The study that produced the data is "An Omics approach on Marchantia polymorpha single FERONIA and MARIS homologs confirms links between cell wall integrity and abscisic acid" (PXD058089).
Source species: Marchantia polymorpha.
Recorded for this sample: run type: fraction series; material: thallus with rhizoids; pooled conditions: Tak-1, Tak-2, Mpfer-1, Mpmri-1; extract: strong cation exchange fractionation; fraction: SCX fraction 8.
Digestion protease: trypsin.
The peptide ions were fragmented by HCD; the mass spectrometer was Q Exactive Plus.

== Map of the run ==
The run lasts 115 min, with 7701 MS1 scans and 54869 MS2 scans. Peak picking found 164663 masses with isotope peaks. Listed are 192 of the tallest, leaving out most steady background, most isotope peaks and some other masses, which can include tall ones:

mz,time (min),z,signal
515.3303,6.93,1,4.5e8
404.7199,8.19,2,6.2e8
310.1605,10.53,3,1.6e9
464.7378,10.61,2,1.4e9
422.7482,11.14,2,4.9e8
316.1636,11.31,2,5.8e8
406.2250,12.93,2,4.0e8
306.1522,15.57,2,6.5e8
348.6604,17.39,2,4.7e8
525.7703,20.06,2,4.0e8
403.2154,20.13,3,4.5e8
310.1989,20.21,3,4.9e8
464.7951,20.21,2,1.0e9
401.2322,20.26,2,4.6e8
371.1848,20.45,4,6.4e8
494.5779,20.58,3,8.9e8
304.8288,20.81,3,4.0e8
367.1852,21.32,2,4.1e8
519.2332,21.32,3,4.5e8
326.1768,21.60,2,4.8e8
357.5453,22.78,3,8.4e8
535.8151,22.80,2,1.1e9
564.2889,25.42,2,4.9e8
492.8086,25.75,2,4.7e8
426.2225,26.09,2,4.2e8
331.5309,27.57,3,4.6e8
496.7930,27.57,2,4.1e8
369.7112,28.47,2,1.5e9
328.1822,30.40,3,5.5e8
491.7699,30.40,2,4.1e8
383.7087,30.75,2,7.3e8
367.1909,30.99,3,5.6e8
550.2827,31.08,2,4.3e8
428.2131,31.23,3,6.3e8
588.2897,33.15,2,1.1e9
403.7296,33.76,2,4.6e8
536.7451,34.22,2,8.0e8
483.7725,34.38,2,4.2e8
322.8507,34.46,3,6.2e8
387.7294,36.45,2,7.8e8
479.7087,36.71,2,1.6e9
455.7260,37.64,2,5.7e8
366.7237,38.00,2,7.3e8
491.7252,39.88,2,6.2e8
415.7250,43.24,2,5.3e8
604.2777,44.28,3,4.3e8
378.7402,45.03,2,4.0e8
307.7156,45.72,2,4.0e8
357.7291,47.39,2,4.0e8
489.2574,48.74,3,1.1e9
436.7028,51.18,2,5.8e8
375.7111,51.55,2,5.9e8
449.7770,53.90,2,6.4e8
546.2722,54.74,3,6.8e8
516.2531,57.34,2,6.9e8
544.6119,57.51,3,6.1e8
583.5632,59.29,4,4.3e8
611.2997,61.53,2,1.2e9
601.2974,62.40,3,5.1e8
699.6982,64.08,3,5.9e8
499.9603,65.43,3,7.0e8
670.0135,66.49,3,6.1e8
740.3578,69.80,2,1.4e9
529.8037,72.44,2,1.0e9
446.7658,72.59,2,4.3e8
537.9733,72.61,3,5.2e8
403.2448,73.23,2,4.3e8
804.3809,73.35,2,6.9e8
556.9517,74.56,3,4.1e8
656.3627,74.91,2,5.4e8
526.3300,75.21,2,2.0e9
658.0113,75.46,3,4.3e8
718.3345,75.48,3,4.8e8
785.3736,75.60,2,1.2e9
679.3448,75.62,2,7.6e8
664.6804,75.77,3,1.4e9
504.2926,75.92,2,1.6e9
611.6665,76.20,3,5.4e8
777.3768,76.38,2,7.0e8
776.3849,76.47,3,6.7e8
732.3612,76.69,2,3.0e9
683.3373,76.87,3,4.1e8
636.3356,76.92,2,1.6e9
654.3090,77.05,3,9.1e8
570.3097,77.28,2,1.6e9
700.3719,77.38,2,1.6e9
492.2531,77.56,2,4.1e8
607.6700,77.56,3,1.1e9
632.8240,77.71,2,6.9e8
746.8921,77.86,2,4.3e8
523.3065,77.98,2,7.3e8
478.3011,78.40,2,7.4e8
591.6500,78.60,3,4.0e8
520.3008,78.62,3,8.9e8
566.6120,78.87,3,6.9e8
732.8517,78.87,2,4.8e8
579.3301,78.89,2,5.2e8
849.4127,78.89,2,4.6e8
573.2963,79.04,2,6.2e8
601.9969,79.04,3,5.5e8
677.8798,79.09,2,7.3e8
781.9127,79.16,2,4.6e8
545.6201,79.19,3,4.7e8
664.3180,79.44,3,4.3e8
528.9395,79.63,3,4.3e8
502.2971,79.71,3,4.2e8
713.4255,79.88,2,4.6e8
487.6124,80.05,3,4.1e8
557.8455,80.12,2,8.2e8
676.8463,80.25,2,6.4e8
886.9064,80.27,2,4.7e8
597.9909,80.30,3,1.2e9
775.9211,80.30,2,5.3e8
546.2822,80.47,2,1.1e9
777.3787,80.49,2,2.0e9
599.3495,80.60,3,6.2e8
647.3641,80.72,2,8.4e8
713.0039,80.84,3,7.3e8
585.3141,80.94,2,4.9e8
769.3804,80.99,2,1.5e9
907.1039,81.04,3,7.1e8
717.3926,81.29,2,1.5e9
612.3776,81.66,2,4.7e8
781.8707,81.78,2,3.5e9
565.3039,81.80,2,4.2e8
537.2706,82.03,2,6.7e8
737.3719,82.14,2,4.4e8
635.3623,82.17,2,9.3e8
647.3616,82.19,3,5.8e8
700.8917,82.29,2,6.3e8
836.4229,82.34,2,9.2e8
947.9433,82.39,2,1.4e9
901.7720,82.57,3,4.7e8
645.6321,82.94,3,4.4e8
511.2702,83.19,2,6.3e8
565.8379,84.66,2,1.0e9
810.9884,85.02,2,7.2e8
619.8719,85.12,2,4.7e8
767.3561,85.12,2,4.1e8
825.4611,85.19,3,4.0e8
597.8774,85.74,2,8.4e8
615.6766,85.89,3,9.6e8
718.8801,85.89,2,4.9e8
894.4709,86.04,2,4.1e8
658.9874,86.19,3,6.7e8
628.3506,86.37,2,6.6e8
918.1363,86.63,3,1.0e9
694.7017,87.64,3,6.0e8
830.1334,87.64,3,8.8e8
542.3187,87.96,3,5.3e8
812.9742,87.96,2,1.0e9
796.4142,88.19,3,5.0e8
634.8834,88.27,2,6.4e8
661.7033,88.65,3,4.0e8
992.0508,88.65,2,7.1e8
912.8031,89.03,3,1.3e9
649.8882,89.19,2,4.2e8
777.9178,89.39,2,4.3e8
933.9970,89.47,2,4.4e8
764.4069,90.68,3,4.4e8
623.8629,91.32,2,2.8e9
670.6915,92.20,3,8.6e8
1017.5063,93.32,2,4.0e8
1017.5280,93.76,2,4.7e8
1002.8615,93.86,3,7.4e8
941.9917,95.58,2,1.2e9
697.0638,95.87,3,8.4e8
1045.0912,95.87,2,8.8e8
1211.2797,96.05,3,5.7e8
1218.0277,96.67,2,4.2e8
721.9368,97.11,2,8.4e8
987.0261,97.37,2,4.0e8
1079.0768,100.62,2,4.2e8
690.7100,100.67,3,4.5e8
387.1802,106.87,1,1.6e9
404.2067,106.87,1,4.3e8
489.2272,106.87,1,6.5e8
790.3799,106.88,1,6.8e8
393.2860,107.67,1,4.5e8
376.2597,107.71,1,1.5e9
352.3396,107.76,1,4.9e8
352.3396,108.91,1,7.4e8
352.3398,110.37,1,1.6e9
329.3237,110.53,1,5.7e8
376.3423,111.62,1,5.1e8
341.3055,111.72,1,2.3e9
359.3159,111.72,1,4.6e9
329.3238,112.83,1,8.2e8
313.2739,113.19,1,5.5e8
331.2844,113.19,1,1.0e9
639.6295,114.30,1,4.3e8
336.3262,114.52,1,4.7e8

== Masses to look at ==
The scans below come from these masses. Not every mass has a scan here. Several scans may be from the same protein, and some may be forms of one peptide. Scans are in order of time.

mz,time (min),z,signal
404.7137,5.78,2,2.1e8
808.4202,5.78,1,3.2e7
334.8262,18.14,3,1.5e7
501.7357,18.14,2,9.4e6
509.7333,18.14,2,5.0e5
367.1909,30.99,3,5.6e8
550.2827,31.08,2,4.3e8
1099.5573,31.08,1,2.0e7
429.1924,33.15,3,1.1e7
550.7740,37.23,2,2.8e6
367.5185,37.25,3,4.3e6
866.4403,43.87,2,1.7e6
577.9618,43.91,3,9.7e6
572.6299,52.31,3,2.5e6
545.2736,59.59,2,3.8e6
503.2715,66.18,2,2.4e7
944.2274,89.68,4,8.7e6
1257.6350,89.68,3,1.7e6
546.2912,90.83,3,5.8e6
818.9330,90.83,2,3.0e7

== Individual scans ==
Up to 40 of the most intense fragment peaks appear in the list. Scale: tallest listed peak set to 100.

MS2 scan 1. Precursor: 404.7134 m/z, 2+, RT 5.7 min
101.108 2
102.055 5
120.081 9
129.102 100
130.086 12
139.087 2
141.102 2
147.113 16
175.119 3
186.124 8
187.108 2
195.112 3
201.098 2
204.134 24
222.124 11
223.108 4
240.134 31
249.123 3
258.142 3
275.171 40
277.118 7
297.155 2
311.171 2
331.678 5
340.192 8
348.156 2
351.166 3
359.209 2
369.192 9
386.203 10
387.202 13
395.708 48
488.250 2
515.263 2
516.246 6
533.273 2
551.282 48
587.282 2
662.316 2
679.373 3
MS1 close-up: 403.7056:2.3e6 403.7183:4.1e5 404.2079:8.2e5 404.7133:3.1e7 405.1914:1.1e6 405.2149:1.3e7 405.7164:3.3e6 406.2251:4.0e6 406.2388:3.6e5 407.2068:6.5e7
Top hit: EKFEAGK 0.90
Annotation:
y1: 147.113
y2: 204.134
y3: 275.171
y5: 551.282
y6: 679.373
y6^2: 340.192
b2: 258.142
b6: 662.316
y1-H2O: 129.102
y1-NH3: 130.086
y2-H2O: 186.124
y2-NH3: 187.108
y4-H2O: 386.203
y5-H2O: 533.273
y6-NH3^2: 331.678
b2-H2O: 240.134
b3-H2O: 387.202
b4-H2O: 516.246
b5-H2O: 587.282
a1: 102.055
parent-H2O^2: 395.708
FE-CO internal: 249.123
FE internal: 277.118
FEA internal: 348.156
imm. K: 101.108
imm. F: 120.081

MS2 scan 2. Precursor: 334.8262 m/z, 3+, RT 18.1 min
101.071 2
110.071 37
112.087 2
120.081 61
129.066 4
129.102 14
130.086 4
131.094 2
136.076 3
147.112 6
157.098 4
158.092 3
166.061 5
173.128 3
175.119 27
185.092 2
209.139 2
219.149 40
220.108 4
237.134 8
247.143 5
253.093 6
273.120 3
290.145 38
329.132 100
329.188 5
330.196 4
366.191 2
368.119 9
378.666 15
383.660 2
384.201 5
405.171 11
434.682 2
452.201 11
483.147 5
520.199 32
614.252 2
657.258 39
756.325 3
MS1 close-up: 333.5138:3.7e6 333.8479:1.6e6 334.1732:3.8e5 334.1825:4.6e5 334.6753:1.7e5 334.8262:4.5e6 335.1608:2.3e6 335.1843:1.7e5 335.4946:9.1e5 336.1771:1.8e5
Top hit: VFVHDDDR 0.99
Annotation:
y1: 175.119
y2: 290.145
y3: 405.171
y4: 520.199
y5: 657.258
y5^2: 329.132
y6: 756.325
y6^2: 378.666
y7^2: 452.201
b2: 247.143
y1-NH3: 158.092
y2-NH3: 273.120
a2: 219.149
VH-CO internal: 209.139
VH internal: 237.134
HD internal: 253.093
HDD internal: 368.119
FVH internal: 384.201
HDDD internal: 483.147
imm. H: 110.071
imm. R-NH3: 112.087
imm. F: 120.081

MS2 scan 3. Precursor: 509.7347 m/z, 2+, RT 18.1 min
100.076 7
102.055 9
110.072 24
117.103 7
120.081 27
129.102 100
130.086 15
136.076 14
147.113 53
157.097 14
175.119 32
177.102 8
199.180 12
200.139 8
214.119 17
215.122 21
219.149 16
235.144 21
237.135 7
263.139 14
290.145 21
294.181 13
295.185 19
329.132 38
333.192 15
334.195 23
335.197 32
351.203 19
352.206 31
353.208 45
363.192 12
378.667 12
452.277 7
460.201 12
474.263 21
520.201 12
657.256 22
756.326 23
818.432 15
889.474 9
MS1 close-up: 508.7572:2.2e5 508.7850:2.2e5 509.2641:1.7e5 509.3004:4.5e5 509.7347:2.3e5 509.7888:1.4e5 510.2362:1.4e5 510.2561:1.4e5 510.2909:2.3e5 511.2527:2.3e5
Top hit: no confident match

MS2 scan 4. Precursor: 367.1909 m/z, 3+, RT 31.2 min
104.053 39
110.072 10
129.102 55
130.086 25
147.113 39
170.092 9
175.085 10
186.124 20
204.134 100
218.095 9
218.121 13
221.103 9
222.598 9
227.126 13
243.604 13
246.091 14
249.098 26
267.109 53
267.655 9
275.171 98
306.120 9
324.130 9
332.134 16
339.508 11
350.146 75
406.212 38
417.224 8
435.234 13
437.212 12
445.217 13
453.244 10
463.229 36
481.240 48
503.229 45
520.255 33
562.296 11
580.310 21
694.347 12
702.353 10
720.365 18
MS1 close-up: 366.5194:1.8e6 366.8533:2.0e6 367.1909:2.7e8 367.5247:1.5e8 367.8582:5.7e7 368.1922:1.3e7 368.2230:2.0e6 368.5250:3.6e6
Top hit: EHTLVNMAGK 0.99
Annotation:
y1: 147.113
y2: 204.134
y3: 275.171
y4: 406.212
y5: 520.255
b2: 267.109
b4: 481.240
b5: 580.310
b6: 694.347
y1-H2O: 129.102
y1-NH3: 130.086
y2-H2O: 186.124
y5-NH3: 503.229
b2-H2O: 249.098
b3-H2O: 350.146
b4-H2O: 463.229
b5-H2O: 562.296
a4: 453.244
NM-CO internal: 218.095
NM internal: 246.091
imm. M: 104.053
imm. H: 110.072

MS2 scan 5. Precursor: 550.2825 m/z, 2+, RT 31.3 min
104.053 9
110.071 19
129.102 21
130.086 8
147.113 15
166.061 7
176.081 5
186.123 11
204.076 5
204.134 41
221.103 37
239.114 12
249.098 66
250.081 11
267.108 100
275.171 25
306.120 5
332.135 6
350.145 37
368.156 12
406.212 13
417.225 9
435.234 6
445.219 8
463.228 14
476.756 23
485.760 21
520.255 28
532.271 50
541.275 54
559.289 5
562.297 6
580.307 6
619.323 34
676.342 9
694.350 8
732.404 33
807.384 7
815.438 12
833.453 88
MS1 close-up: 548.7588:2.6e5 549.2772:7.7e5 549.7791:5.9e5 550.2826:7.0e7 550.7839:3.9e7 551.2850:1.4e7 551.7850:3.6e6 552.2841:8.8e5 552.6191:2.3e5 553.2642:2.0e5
The same neutral mass as scan 4, in a different charge state and at about the same time. Shared peaks include that scan's b2, b5, b6, y1, y2, y3, y4 and y5.
Top hit: EHTLVNMAGK 0.99
Annotation:
y1: 147.113
y2: 204.134
y3: 275.171
y4: 406.212
y5: 520.255
y6: 619.323
y7: 732.404
y8: 833.453
y9^2: 485.760
b2: 267.108
b3: 368.156
b5: 580.307
b6: 694.350
y1-H2O: 129.102
y1-NH3: 130.086
y2-H2O: 186.123
y8-H2O: 815.438
y9-H2O^2: 476.756
b2-H2O: 249.098
b3-H2O: 350.145
b4-H2O: 463.228
b5-H2O: 562.297
b6-H2O: 676.342
b7-H2O: 807.384
a2: 239.114
parent-H2O^2: 541.275
imm. M: 104.053
imm. H: 110.071

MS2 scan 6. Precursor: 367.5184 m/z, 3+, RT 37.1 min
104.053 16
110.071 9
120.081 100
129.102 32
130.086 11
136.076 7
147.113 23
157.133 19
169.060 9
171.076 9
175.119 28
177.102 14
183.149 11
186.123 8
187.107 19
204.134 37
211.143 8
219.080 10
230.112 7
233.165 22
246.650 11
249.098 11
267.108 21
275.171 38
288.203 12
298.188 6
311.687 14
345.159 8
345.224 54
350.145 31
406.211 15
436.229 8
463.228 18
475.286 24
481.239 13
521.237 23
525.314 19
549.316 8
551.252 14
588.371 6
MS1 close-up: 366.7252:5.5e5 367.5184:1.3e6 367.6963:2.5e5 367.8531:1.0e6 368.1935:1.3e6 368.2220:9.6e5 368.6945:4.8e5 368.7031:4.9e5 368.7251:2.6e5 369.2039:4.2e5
Relative to scan 4, this peptide measures about 0.98 Da heavier. Shared peaks include scan 4's b2, b4, y1, y2, y3 and y4. Shifted by that mass: scan 4's y5 to 521.237.
Top hit: EHTLVN[Deamidated]MAGK 0.99
Annotation:
y1: 147.113
y2: 204.134
y3: 275.171
y4: 406.211
y5: 521.237
b2: 267.108
b4: 481.239
y1-H2O: 129.102
y1-NH3: 130.086
y2-H2O: 186.123
y2-NH3: 187.107
b2-H2O: 249.098
b3-H2O: 350.145
b4-H2O: 463.228
imm. M: 104.053
imm. H: 110.071

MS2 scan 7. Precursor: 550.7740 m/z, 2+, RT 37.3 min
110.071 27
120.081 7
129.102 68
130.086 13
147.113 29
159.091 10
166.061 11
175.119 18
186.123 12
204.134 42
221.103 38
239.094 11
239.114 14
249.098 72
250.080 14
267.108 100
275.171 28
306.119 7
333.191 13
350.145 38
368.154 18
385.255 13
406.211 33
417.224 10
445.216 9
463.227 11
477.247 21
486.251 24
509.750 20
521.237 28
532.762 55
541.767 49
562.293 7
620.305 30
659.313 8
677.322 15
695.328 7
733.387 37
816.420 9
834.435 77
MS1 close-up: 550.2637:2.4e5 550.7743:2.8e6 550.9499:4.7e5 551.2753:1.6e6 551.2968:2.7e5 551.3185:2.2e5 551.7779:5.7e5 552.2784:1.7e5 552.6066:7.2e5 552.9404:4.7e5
Same neutral mass as scan 6, in a different charge state and at about the same time. Shared peaks include that scan's b2, y1, y2, y3, y4 and y5.
Top hit: EHTLVN[Deamidated]MAGK 0.99
Annotation:
y1: 147.113
y2: 204.134
y3: 275.171
y4: 406.211
y5: 521.237
y6: 620.305
y7: 733.387
y8: 834.435
y9^2: 486.251
b2: 267.108
b3: 368.154
b6: 695.328
y1-H2O: 129.102
y1-NH3: 130.086
y2-H2O: 186.123
y8-H2O: 816.420
y9-H2O^2: 477.247
b2-H2O: 249.098
b3-H2O: 350.145
b4-H2O: 463.227
b5-H2O: 562.293
b6-H2O: 677.322
a2: 239.114
parent-H2O^2: 541.767
imm. H: 110.071

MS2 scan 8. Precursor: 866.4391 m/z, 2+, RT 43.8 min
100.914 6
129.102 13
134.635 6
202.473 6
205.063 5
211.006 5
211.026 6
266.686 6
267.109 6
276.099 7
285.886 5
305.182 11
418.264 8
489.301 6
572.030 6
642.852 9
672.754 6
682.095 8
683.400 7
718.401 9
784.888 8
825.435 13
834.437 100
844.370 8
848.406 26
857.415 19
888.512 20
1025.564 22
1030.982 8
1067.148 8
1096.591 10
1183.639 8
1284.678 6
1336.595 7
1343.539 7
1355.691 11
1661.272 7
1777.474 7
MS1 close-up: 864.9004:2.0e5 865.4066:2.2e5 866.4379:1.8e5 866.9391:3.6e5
Top hit: GM[Oxidation]ATATSAHGLGTAALSAK 0.99
Annotation:
y3: 305.182
y4: 418.264
y5: 489.301
y8: 718.401
y10: 888.512
y11: 1025.564
y12: 1096.591
y13: 1183.639
y14: 1284.678
y14^2: 642.852
b2: 205.063
b3: 276.099
b9: 844.370
y1-H2O: 129.102
parent-CH4SO^2: 834.437
parent-H2O^2: 857.415

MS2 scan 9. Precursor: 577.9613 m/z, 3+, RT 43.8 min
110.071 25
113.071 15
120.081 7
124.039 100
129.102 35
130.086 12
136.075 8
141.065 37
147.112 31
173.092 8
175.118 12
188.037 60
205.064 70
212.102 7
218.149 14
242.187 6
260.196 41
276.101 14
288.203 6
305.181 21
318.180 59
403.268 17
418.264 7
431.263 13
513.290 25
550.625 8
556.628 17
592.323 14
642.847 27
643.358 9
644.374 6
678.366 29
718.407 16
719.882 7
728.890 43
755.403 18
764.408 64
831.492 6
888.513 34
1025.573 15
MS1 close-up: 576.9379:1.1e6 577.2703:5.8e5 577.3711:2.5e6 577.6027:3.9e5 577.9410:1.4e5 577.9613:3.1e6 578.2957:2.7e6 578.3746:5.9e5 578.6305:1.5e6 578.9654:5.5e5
The same neutral mass as scan 8, at another charge and at about the same time. The peaks in common include that scan's b2, b3, y3, y4, y8, y10, y11 and y14^2.
Top hit: GM[Oxidation]ATATSAHGLGTAALSAK 0.99
Annotation:
y1: 147.112
y2: 218.149
y3: 305.181
y4: 418.264
y8: 718.407
y9: 831.492
y10: 888.513
y11: 1025.573
y11^2: 513.290
y13^2: 592.323
y14^2: 642.847
y15^2: 678.366
y16^2: 728.890
y17^2: 764.408
b2: 205.064
b3: 276.101
y1-H2O: 129.102
y1-NH3: 130.086
y16-H2O^2: 719.882
y17-H2O^2: 755.403
b2-CH4SO: 141.065
b3-CH4SO: 212.102
parent-CH4SO^3: 556.628
AT internal: 173.092
imm. H: 110.071

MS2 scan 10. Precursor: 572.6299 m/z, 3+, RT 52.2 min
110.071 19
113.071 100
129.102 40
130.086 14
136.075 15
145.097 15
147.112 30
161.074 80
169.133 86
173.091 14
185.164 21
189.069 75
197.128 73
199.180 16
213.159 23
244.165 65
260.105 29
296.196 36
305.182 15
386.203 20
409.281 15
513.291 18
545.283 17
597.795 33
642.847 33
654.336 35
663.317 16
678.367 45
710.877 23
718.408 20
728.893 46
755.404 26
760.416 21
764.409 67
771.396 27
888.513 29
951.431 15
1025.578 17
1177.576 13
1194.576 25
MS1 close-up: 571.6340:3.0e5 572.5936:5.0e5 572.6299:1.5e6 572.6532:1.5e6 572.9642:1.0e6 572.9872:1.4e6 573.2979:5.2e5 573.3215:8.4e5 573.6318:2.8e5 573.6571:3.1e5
Compared with scan 9, this peptide measures about 15.99 Da lighter. The peaks in common include that scan's y8, y10, y11, y11^2, y14^2, y15^2, y16^2 and y17^2. Shifted by that mass: that scan's b2 to 189.069, b3 to 260.105.
Top hit: GMATATSAHGLGTAALSAK 0.99
Annotation:
y1: 147.112
y3: 305.182
y8: 718.408
y10: 888.513
y11: 1025.578
y11^2: 513.291
y14^2: 642.847
y15^2: 678.367
y16^2: 728.893
y17^2: 764.409
b2: 189.069
b3: 260.105
y1-H2O: 129.102
y1-NH3: 130.086
y17-H2O^2: 755.404
a2: 161.074
AT-CO internal: 145.097
AT internal: 173.091
imm. H: 110.071

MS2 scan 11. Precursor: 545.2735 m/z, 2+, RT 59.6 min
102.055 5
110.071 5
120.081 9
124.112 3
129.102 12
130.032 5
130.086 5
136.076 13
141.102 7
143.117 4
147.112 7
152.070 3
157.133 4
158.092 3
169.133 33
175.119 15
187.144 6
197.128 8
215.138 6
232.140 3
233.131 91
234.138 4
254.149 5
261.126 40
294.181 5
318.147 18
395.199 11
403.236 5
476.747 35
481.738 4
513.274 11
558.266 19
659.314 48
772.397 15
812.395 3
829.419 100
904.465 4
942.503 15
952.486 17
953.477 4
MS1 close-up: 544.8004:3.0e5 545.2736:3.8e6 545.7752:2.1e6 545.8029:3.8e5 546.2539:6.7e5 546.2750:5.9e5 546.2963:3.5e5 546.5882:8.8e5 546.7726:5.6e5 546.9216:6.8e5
Top hit: M[Oxidation]LGITYGYR 0.99
Annotation:
y1: 175.119
y3: 395.199
y4: 558.266
y5: 659.314
y6: 772.397
y7: 829.419
y8: 942.503
b2: 261.126
b3: 318.147
y1-NH3: 158.092
y7-NH3: 812.395
b2-CH4SO: 197.128
b3-CH4SO: 254.149
a2: 233.131
parent-CH4SO^2: 513.274
IT-CO internal: 187.144
IT internal: 215.138
imm. Y: 136.076

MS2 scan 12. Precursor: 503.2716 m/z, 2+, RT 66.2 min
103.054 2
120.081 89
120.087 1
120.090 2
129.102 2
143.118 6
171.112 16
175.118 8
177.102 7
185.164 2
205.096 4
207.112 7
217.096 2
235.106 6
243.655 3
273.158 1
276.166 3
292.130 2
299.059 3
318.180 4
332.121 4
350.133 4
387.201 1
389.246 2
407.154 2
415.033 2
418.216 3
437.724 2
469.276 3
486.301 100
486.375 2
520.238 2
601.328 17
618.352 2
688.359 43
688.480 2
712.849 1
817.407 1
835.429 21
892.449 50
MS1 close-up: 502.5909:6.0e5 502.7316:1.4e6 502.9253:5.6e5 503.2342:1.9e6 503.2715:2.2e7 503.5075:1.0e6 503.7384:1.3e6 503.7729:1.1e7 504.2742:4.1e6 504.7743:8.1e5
Top hit: LGFSDPITR 0.99
Annotation:
y1: 175.118
y2: 276.166
y3: 389.246
y4: 486.301
y4^2: 243.655
y5: 601.328
y6: 688.359
y7: 835.429
y7^2: 418.216
y8: 892.449
b2: 171.112
b3: 318.180
b5: 520.238
y4-NH3: 469.276
y8-H2O^2: 437.724
b4-H2O: 387.201
a2: 143.118
GF-CO internal: 177.102
GF internal: 205.096
FS-CO internal: 207.112
FS-H2O internal: 217.096
FS internal: 235.106
GFS internal: 292.130
FSD-H2O internal: 332.121
FSD internal: 350.133
GFSD internal: 407.154
imm. F: 120.081

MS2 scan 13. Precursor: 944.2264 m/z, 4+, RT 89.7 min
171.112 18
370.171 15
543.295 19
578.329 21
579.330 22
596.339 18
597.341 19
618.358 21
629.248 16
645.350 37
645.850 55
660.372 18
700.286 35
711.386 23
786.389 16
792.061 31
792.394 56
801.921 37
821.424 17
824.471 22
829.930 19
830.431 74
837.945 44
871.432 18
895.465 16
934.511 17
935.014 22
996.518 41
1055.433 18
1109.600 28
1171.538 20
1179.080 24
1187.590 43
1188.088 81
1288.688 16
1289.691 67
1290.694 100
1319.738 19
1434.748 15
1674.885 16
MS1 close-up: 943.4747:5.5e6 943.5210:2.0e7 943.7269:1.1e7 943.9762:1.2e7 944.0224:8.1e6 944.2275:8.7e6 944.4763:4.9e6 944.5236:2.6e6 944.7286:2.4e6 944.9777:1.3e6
Top hit: AVIC[Carbamidomethyl]VAEGAGQDLLPTNNGTDPSGNPILGDIGTHLQR picked at isotope +3 0.80; AVIC[Carbamidomethyl]VAEGAGQDLLPTNN[Deamidated]GTDPSGNPILGDIGTHLQR picked at isotope +2 0.10
Annotation, taking the likeliest candidate:
y6: 711.386
y7: 824.471
y9: 996.518
y10: 1109.600
y12: 1319.738
y12^2: 660.372
y16: 1674.885
y16^2: 837.945
y17^2: 895.465
y23^2: 1187.590
y23^3: 792.061
b2: 171.112
b5: 543.295
b9: 871.432
b12: 1171.538
y23-NH3^2: 1179.080
y23^3 isotope: 792.394
y23^2 isotope: 1188.088

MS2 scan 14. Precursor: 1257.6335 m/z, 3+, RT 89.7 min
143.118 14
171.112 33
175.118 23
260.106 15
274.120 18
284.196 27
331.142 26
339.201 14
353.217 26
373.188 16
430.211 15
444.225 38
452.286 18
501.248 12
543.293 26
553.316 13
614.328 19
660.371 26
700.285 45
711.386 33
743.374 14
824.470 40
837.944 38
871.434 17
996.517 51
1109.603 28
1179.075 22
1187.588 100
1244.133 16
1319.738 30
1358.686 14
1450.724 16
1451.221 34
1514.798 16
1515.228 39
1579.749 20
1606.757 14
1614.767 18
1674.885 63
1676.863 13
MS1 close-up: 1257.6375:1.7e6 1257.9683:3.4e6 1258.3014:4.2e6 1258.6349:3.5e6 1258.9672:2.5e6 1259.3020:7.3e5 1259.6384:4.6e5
Top hit: AVIC[Carbamidomethyl]VAEGAGQDLLPTNNGTDPSGNPILGDIGTHLQR 0.90
Annotation:
y1: 175.118
y4: 553.316
y6: 711.386
y7: 824.470
y9: 996.517
y10: 1109.603
y12: 1319.738
y12^2: 660.371
y16: 1674.885
y16^2: 837.944
y23^2: 1187.588
y24^2: 1244.133
y28^2: 1450.724
b2: 171.112
b3: 284.196
b4: 444.225
b5: 543.293
b6: 614.328
b7: 743.374
b9: 871.434
y23-NH3^2: 1179.075
a2: 143.118
C[Carbamidomethyl]V internal: 260.106
IC[Carbamidomethyl] internal: 274.120
C[Carbamidomethyl]VA internal: 331.142
VIC[Carbamidomethyl] internal: 373.188
y28^2 isotope: 1451.221

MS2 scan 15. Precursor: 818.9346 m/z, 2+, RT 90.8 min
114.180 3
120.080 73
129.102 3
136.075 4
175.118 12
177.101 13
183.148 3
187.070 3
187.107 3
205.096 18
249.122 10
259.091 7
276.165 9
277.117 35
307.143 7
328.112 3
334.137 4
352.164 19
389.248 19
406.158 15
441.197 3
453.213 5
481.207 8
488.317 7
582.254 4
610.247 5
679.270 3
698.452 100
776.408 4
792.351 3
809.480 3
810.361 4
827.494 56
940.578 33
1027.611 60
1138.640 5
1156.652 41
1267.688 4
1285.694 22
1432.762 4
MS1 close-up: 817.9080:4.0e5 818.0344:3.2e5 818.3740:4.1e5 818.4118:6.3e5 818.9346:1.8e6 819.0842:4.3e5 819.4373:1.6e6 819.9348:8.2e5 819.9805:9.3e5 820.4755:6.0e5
Top hit: GFFEESLEPIVLTR 0.99
Annotation:
y1: 175.118
y2: 276.165
y3: 389.248
y4: 488.317
y6: 698.452
y7: 827.494
y8: 940.578
y9: 1027.611
y10: 1156.652
y11: 1285.694
y12: 1432.762
b2: 205.096
b3: 352.164
b4: 481.207
b5: 610.247
b7: 810.361
y7-H2O: 809.480
y10-H2O: 1138.640
y11-H2O: 1267.688
b6-H2O: 679.270
b7-H2O: 792.351
a2: 177.101
a4: 453.213
a5: 582.254
FE-CO internal: 249.122
EE internal: 259.091
FE internal: 277.117
FEE internal: 406.158
imm. F: 120.080

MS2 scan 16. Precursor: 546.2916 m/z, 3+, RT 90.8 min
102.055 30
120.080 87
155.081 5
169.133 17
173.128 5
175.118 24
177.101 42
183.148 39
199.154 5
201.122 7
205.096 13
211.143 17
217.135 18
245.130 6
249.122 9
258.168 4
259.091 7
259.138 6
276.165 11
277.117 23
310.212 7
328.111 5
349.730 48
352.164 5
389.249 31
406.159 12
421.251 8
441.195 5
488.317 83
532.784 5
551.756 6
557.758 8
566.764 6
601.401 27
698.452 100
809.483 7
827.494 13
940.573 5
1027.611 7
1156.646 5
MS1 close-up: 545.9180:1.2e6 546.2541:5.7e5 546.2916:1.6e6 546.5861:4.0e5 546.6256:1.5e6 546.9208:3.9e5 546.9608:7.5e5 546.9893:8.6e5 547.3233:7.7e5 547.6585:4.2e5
Same neutral mass as scan 15, at another charge and at about the same time. The peaks in common include that scan's y2, y3, y4, y6, y7, y8, y9 and y10.
Top hit: GFFEESLEPIVLTR 0.99
Annotation:
y1: 175.118
y2: 276.165
y3: 389.249
y4: 488.317
y5: 601.401
y6: 698.452
y6^2: 349.730
y7: 827.494
y8: 940.573
y9: 1027.611
y10: 1156.646
b2: 205.096
b3: 352.164
y2-NH3: 259.138
y7-H2O: 809.483
a2: 177.101
SL-CO internal: 173.128
PI-CO internal: 183.148
SL internal: 201.122
PI internal: 211.143
FE-CO internal: 249.122
EE internal: 259.091
FE internal: 277.117
PIV internal: 310.212
FEE internal: 406.159
imm. E: 102.055
imm. F: 120.080

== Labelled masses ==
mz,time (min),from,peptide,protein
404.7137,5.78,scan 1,EKFEAGK,carbonic anhydrase (A0A176WG83)
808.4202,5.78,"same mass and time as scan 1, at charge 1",EKFEAGK,carbonic anhydrase (A0A176WG83)
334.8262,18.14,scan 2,VFVHDDDR,PFK
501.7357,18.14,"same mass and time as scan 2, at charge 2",VFVHDDDR,PFK
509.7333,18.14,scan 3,unknown,-
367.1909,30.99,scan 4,EHTLVNMAGK,carbonic anhydrase (A0A176WG83)
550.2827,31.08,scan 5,EHTLVNMAGK,carbonic anhydrase (A0A176WG83)
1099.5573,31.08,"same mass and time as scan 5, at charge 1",EHTLVNMAGK,carbonic anhydrase (A0A176WG83)
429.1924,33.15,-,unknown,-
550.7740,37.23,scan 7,EHTLVN[Deamidated]MAGK,carbonic anhydrase (A0A176WG83)
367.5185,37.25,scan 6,EHTLVN[Deamidated]MAGK,carbonic anhydrase (A0A176WG83)
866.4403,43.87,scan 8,GM[Oxidation]ATATSAHGLGTAALSAK,"Plastidal glycolate/glycerate translocator 1, chloroplastic (A0A176W6J8)"
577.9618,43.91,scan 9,GM[Oxidation]ATATSAHGLGTAALSAK,"Plastidal glycolate/glycerate translocator 1, chloroplastic (A0A176W6J8)"
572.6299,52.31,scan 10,GMATATSAHGLGTAALSAK,"Plastidal glycolate/glycerate translocator 1, chloroplastic (A0A176W6J8)"
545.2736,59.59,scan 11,M[Oxidation]LGITYGYR,PFK
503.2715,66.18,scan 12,LGFSDPITR,"Plastidal glycolate/glycerate translocator 1, chloroplastic (A0A176W6J8)"
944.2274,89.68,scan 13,AVIC[Carbamidomethyl]VAEGAGQDLLPTNNGTDPSGNPILGDIGTHLQR picked at isotope +3 (uncertain),PFK
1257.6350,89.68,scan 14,AVIC[Carbamidomethyl]VAEGAGQDLLPTNNGTDPSGNPILGDIGTHLQR,PFK
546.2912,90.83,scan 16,GFFEESLEPIVLTR,PFK
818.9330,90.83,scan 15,GFFEESLEPIVLTR,PFK

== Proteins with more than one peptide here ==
- Scans 1, 4, 5, 6 and 7: 2 peptides of carbonic anhydrase (AXG93_1865s1160, A0A176WG83). These scans cover residues 280-289 and 318-324 of its 354 residues.
- Scans 2, 11, 13, 14, 15 and 16: 4 peptides of ATP-dependent 6-phosphofructokinase (PFK, A0A176VE92). These scans cover residues 140-147, 226-248 and 415-451 of its 554 residues.
- Scans 8, 9, 10 and 12: 2 peptides of Plastidal glycolate/glycerate translocator 1, chloroplastic (AXG93_1335s1050, A0A176W6J8). These scans cover residues 494-521 of its 562 residues.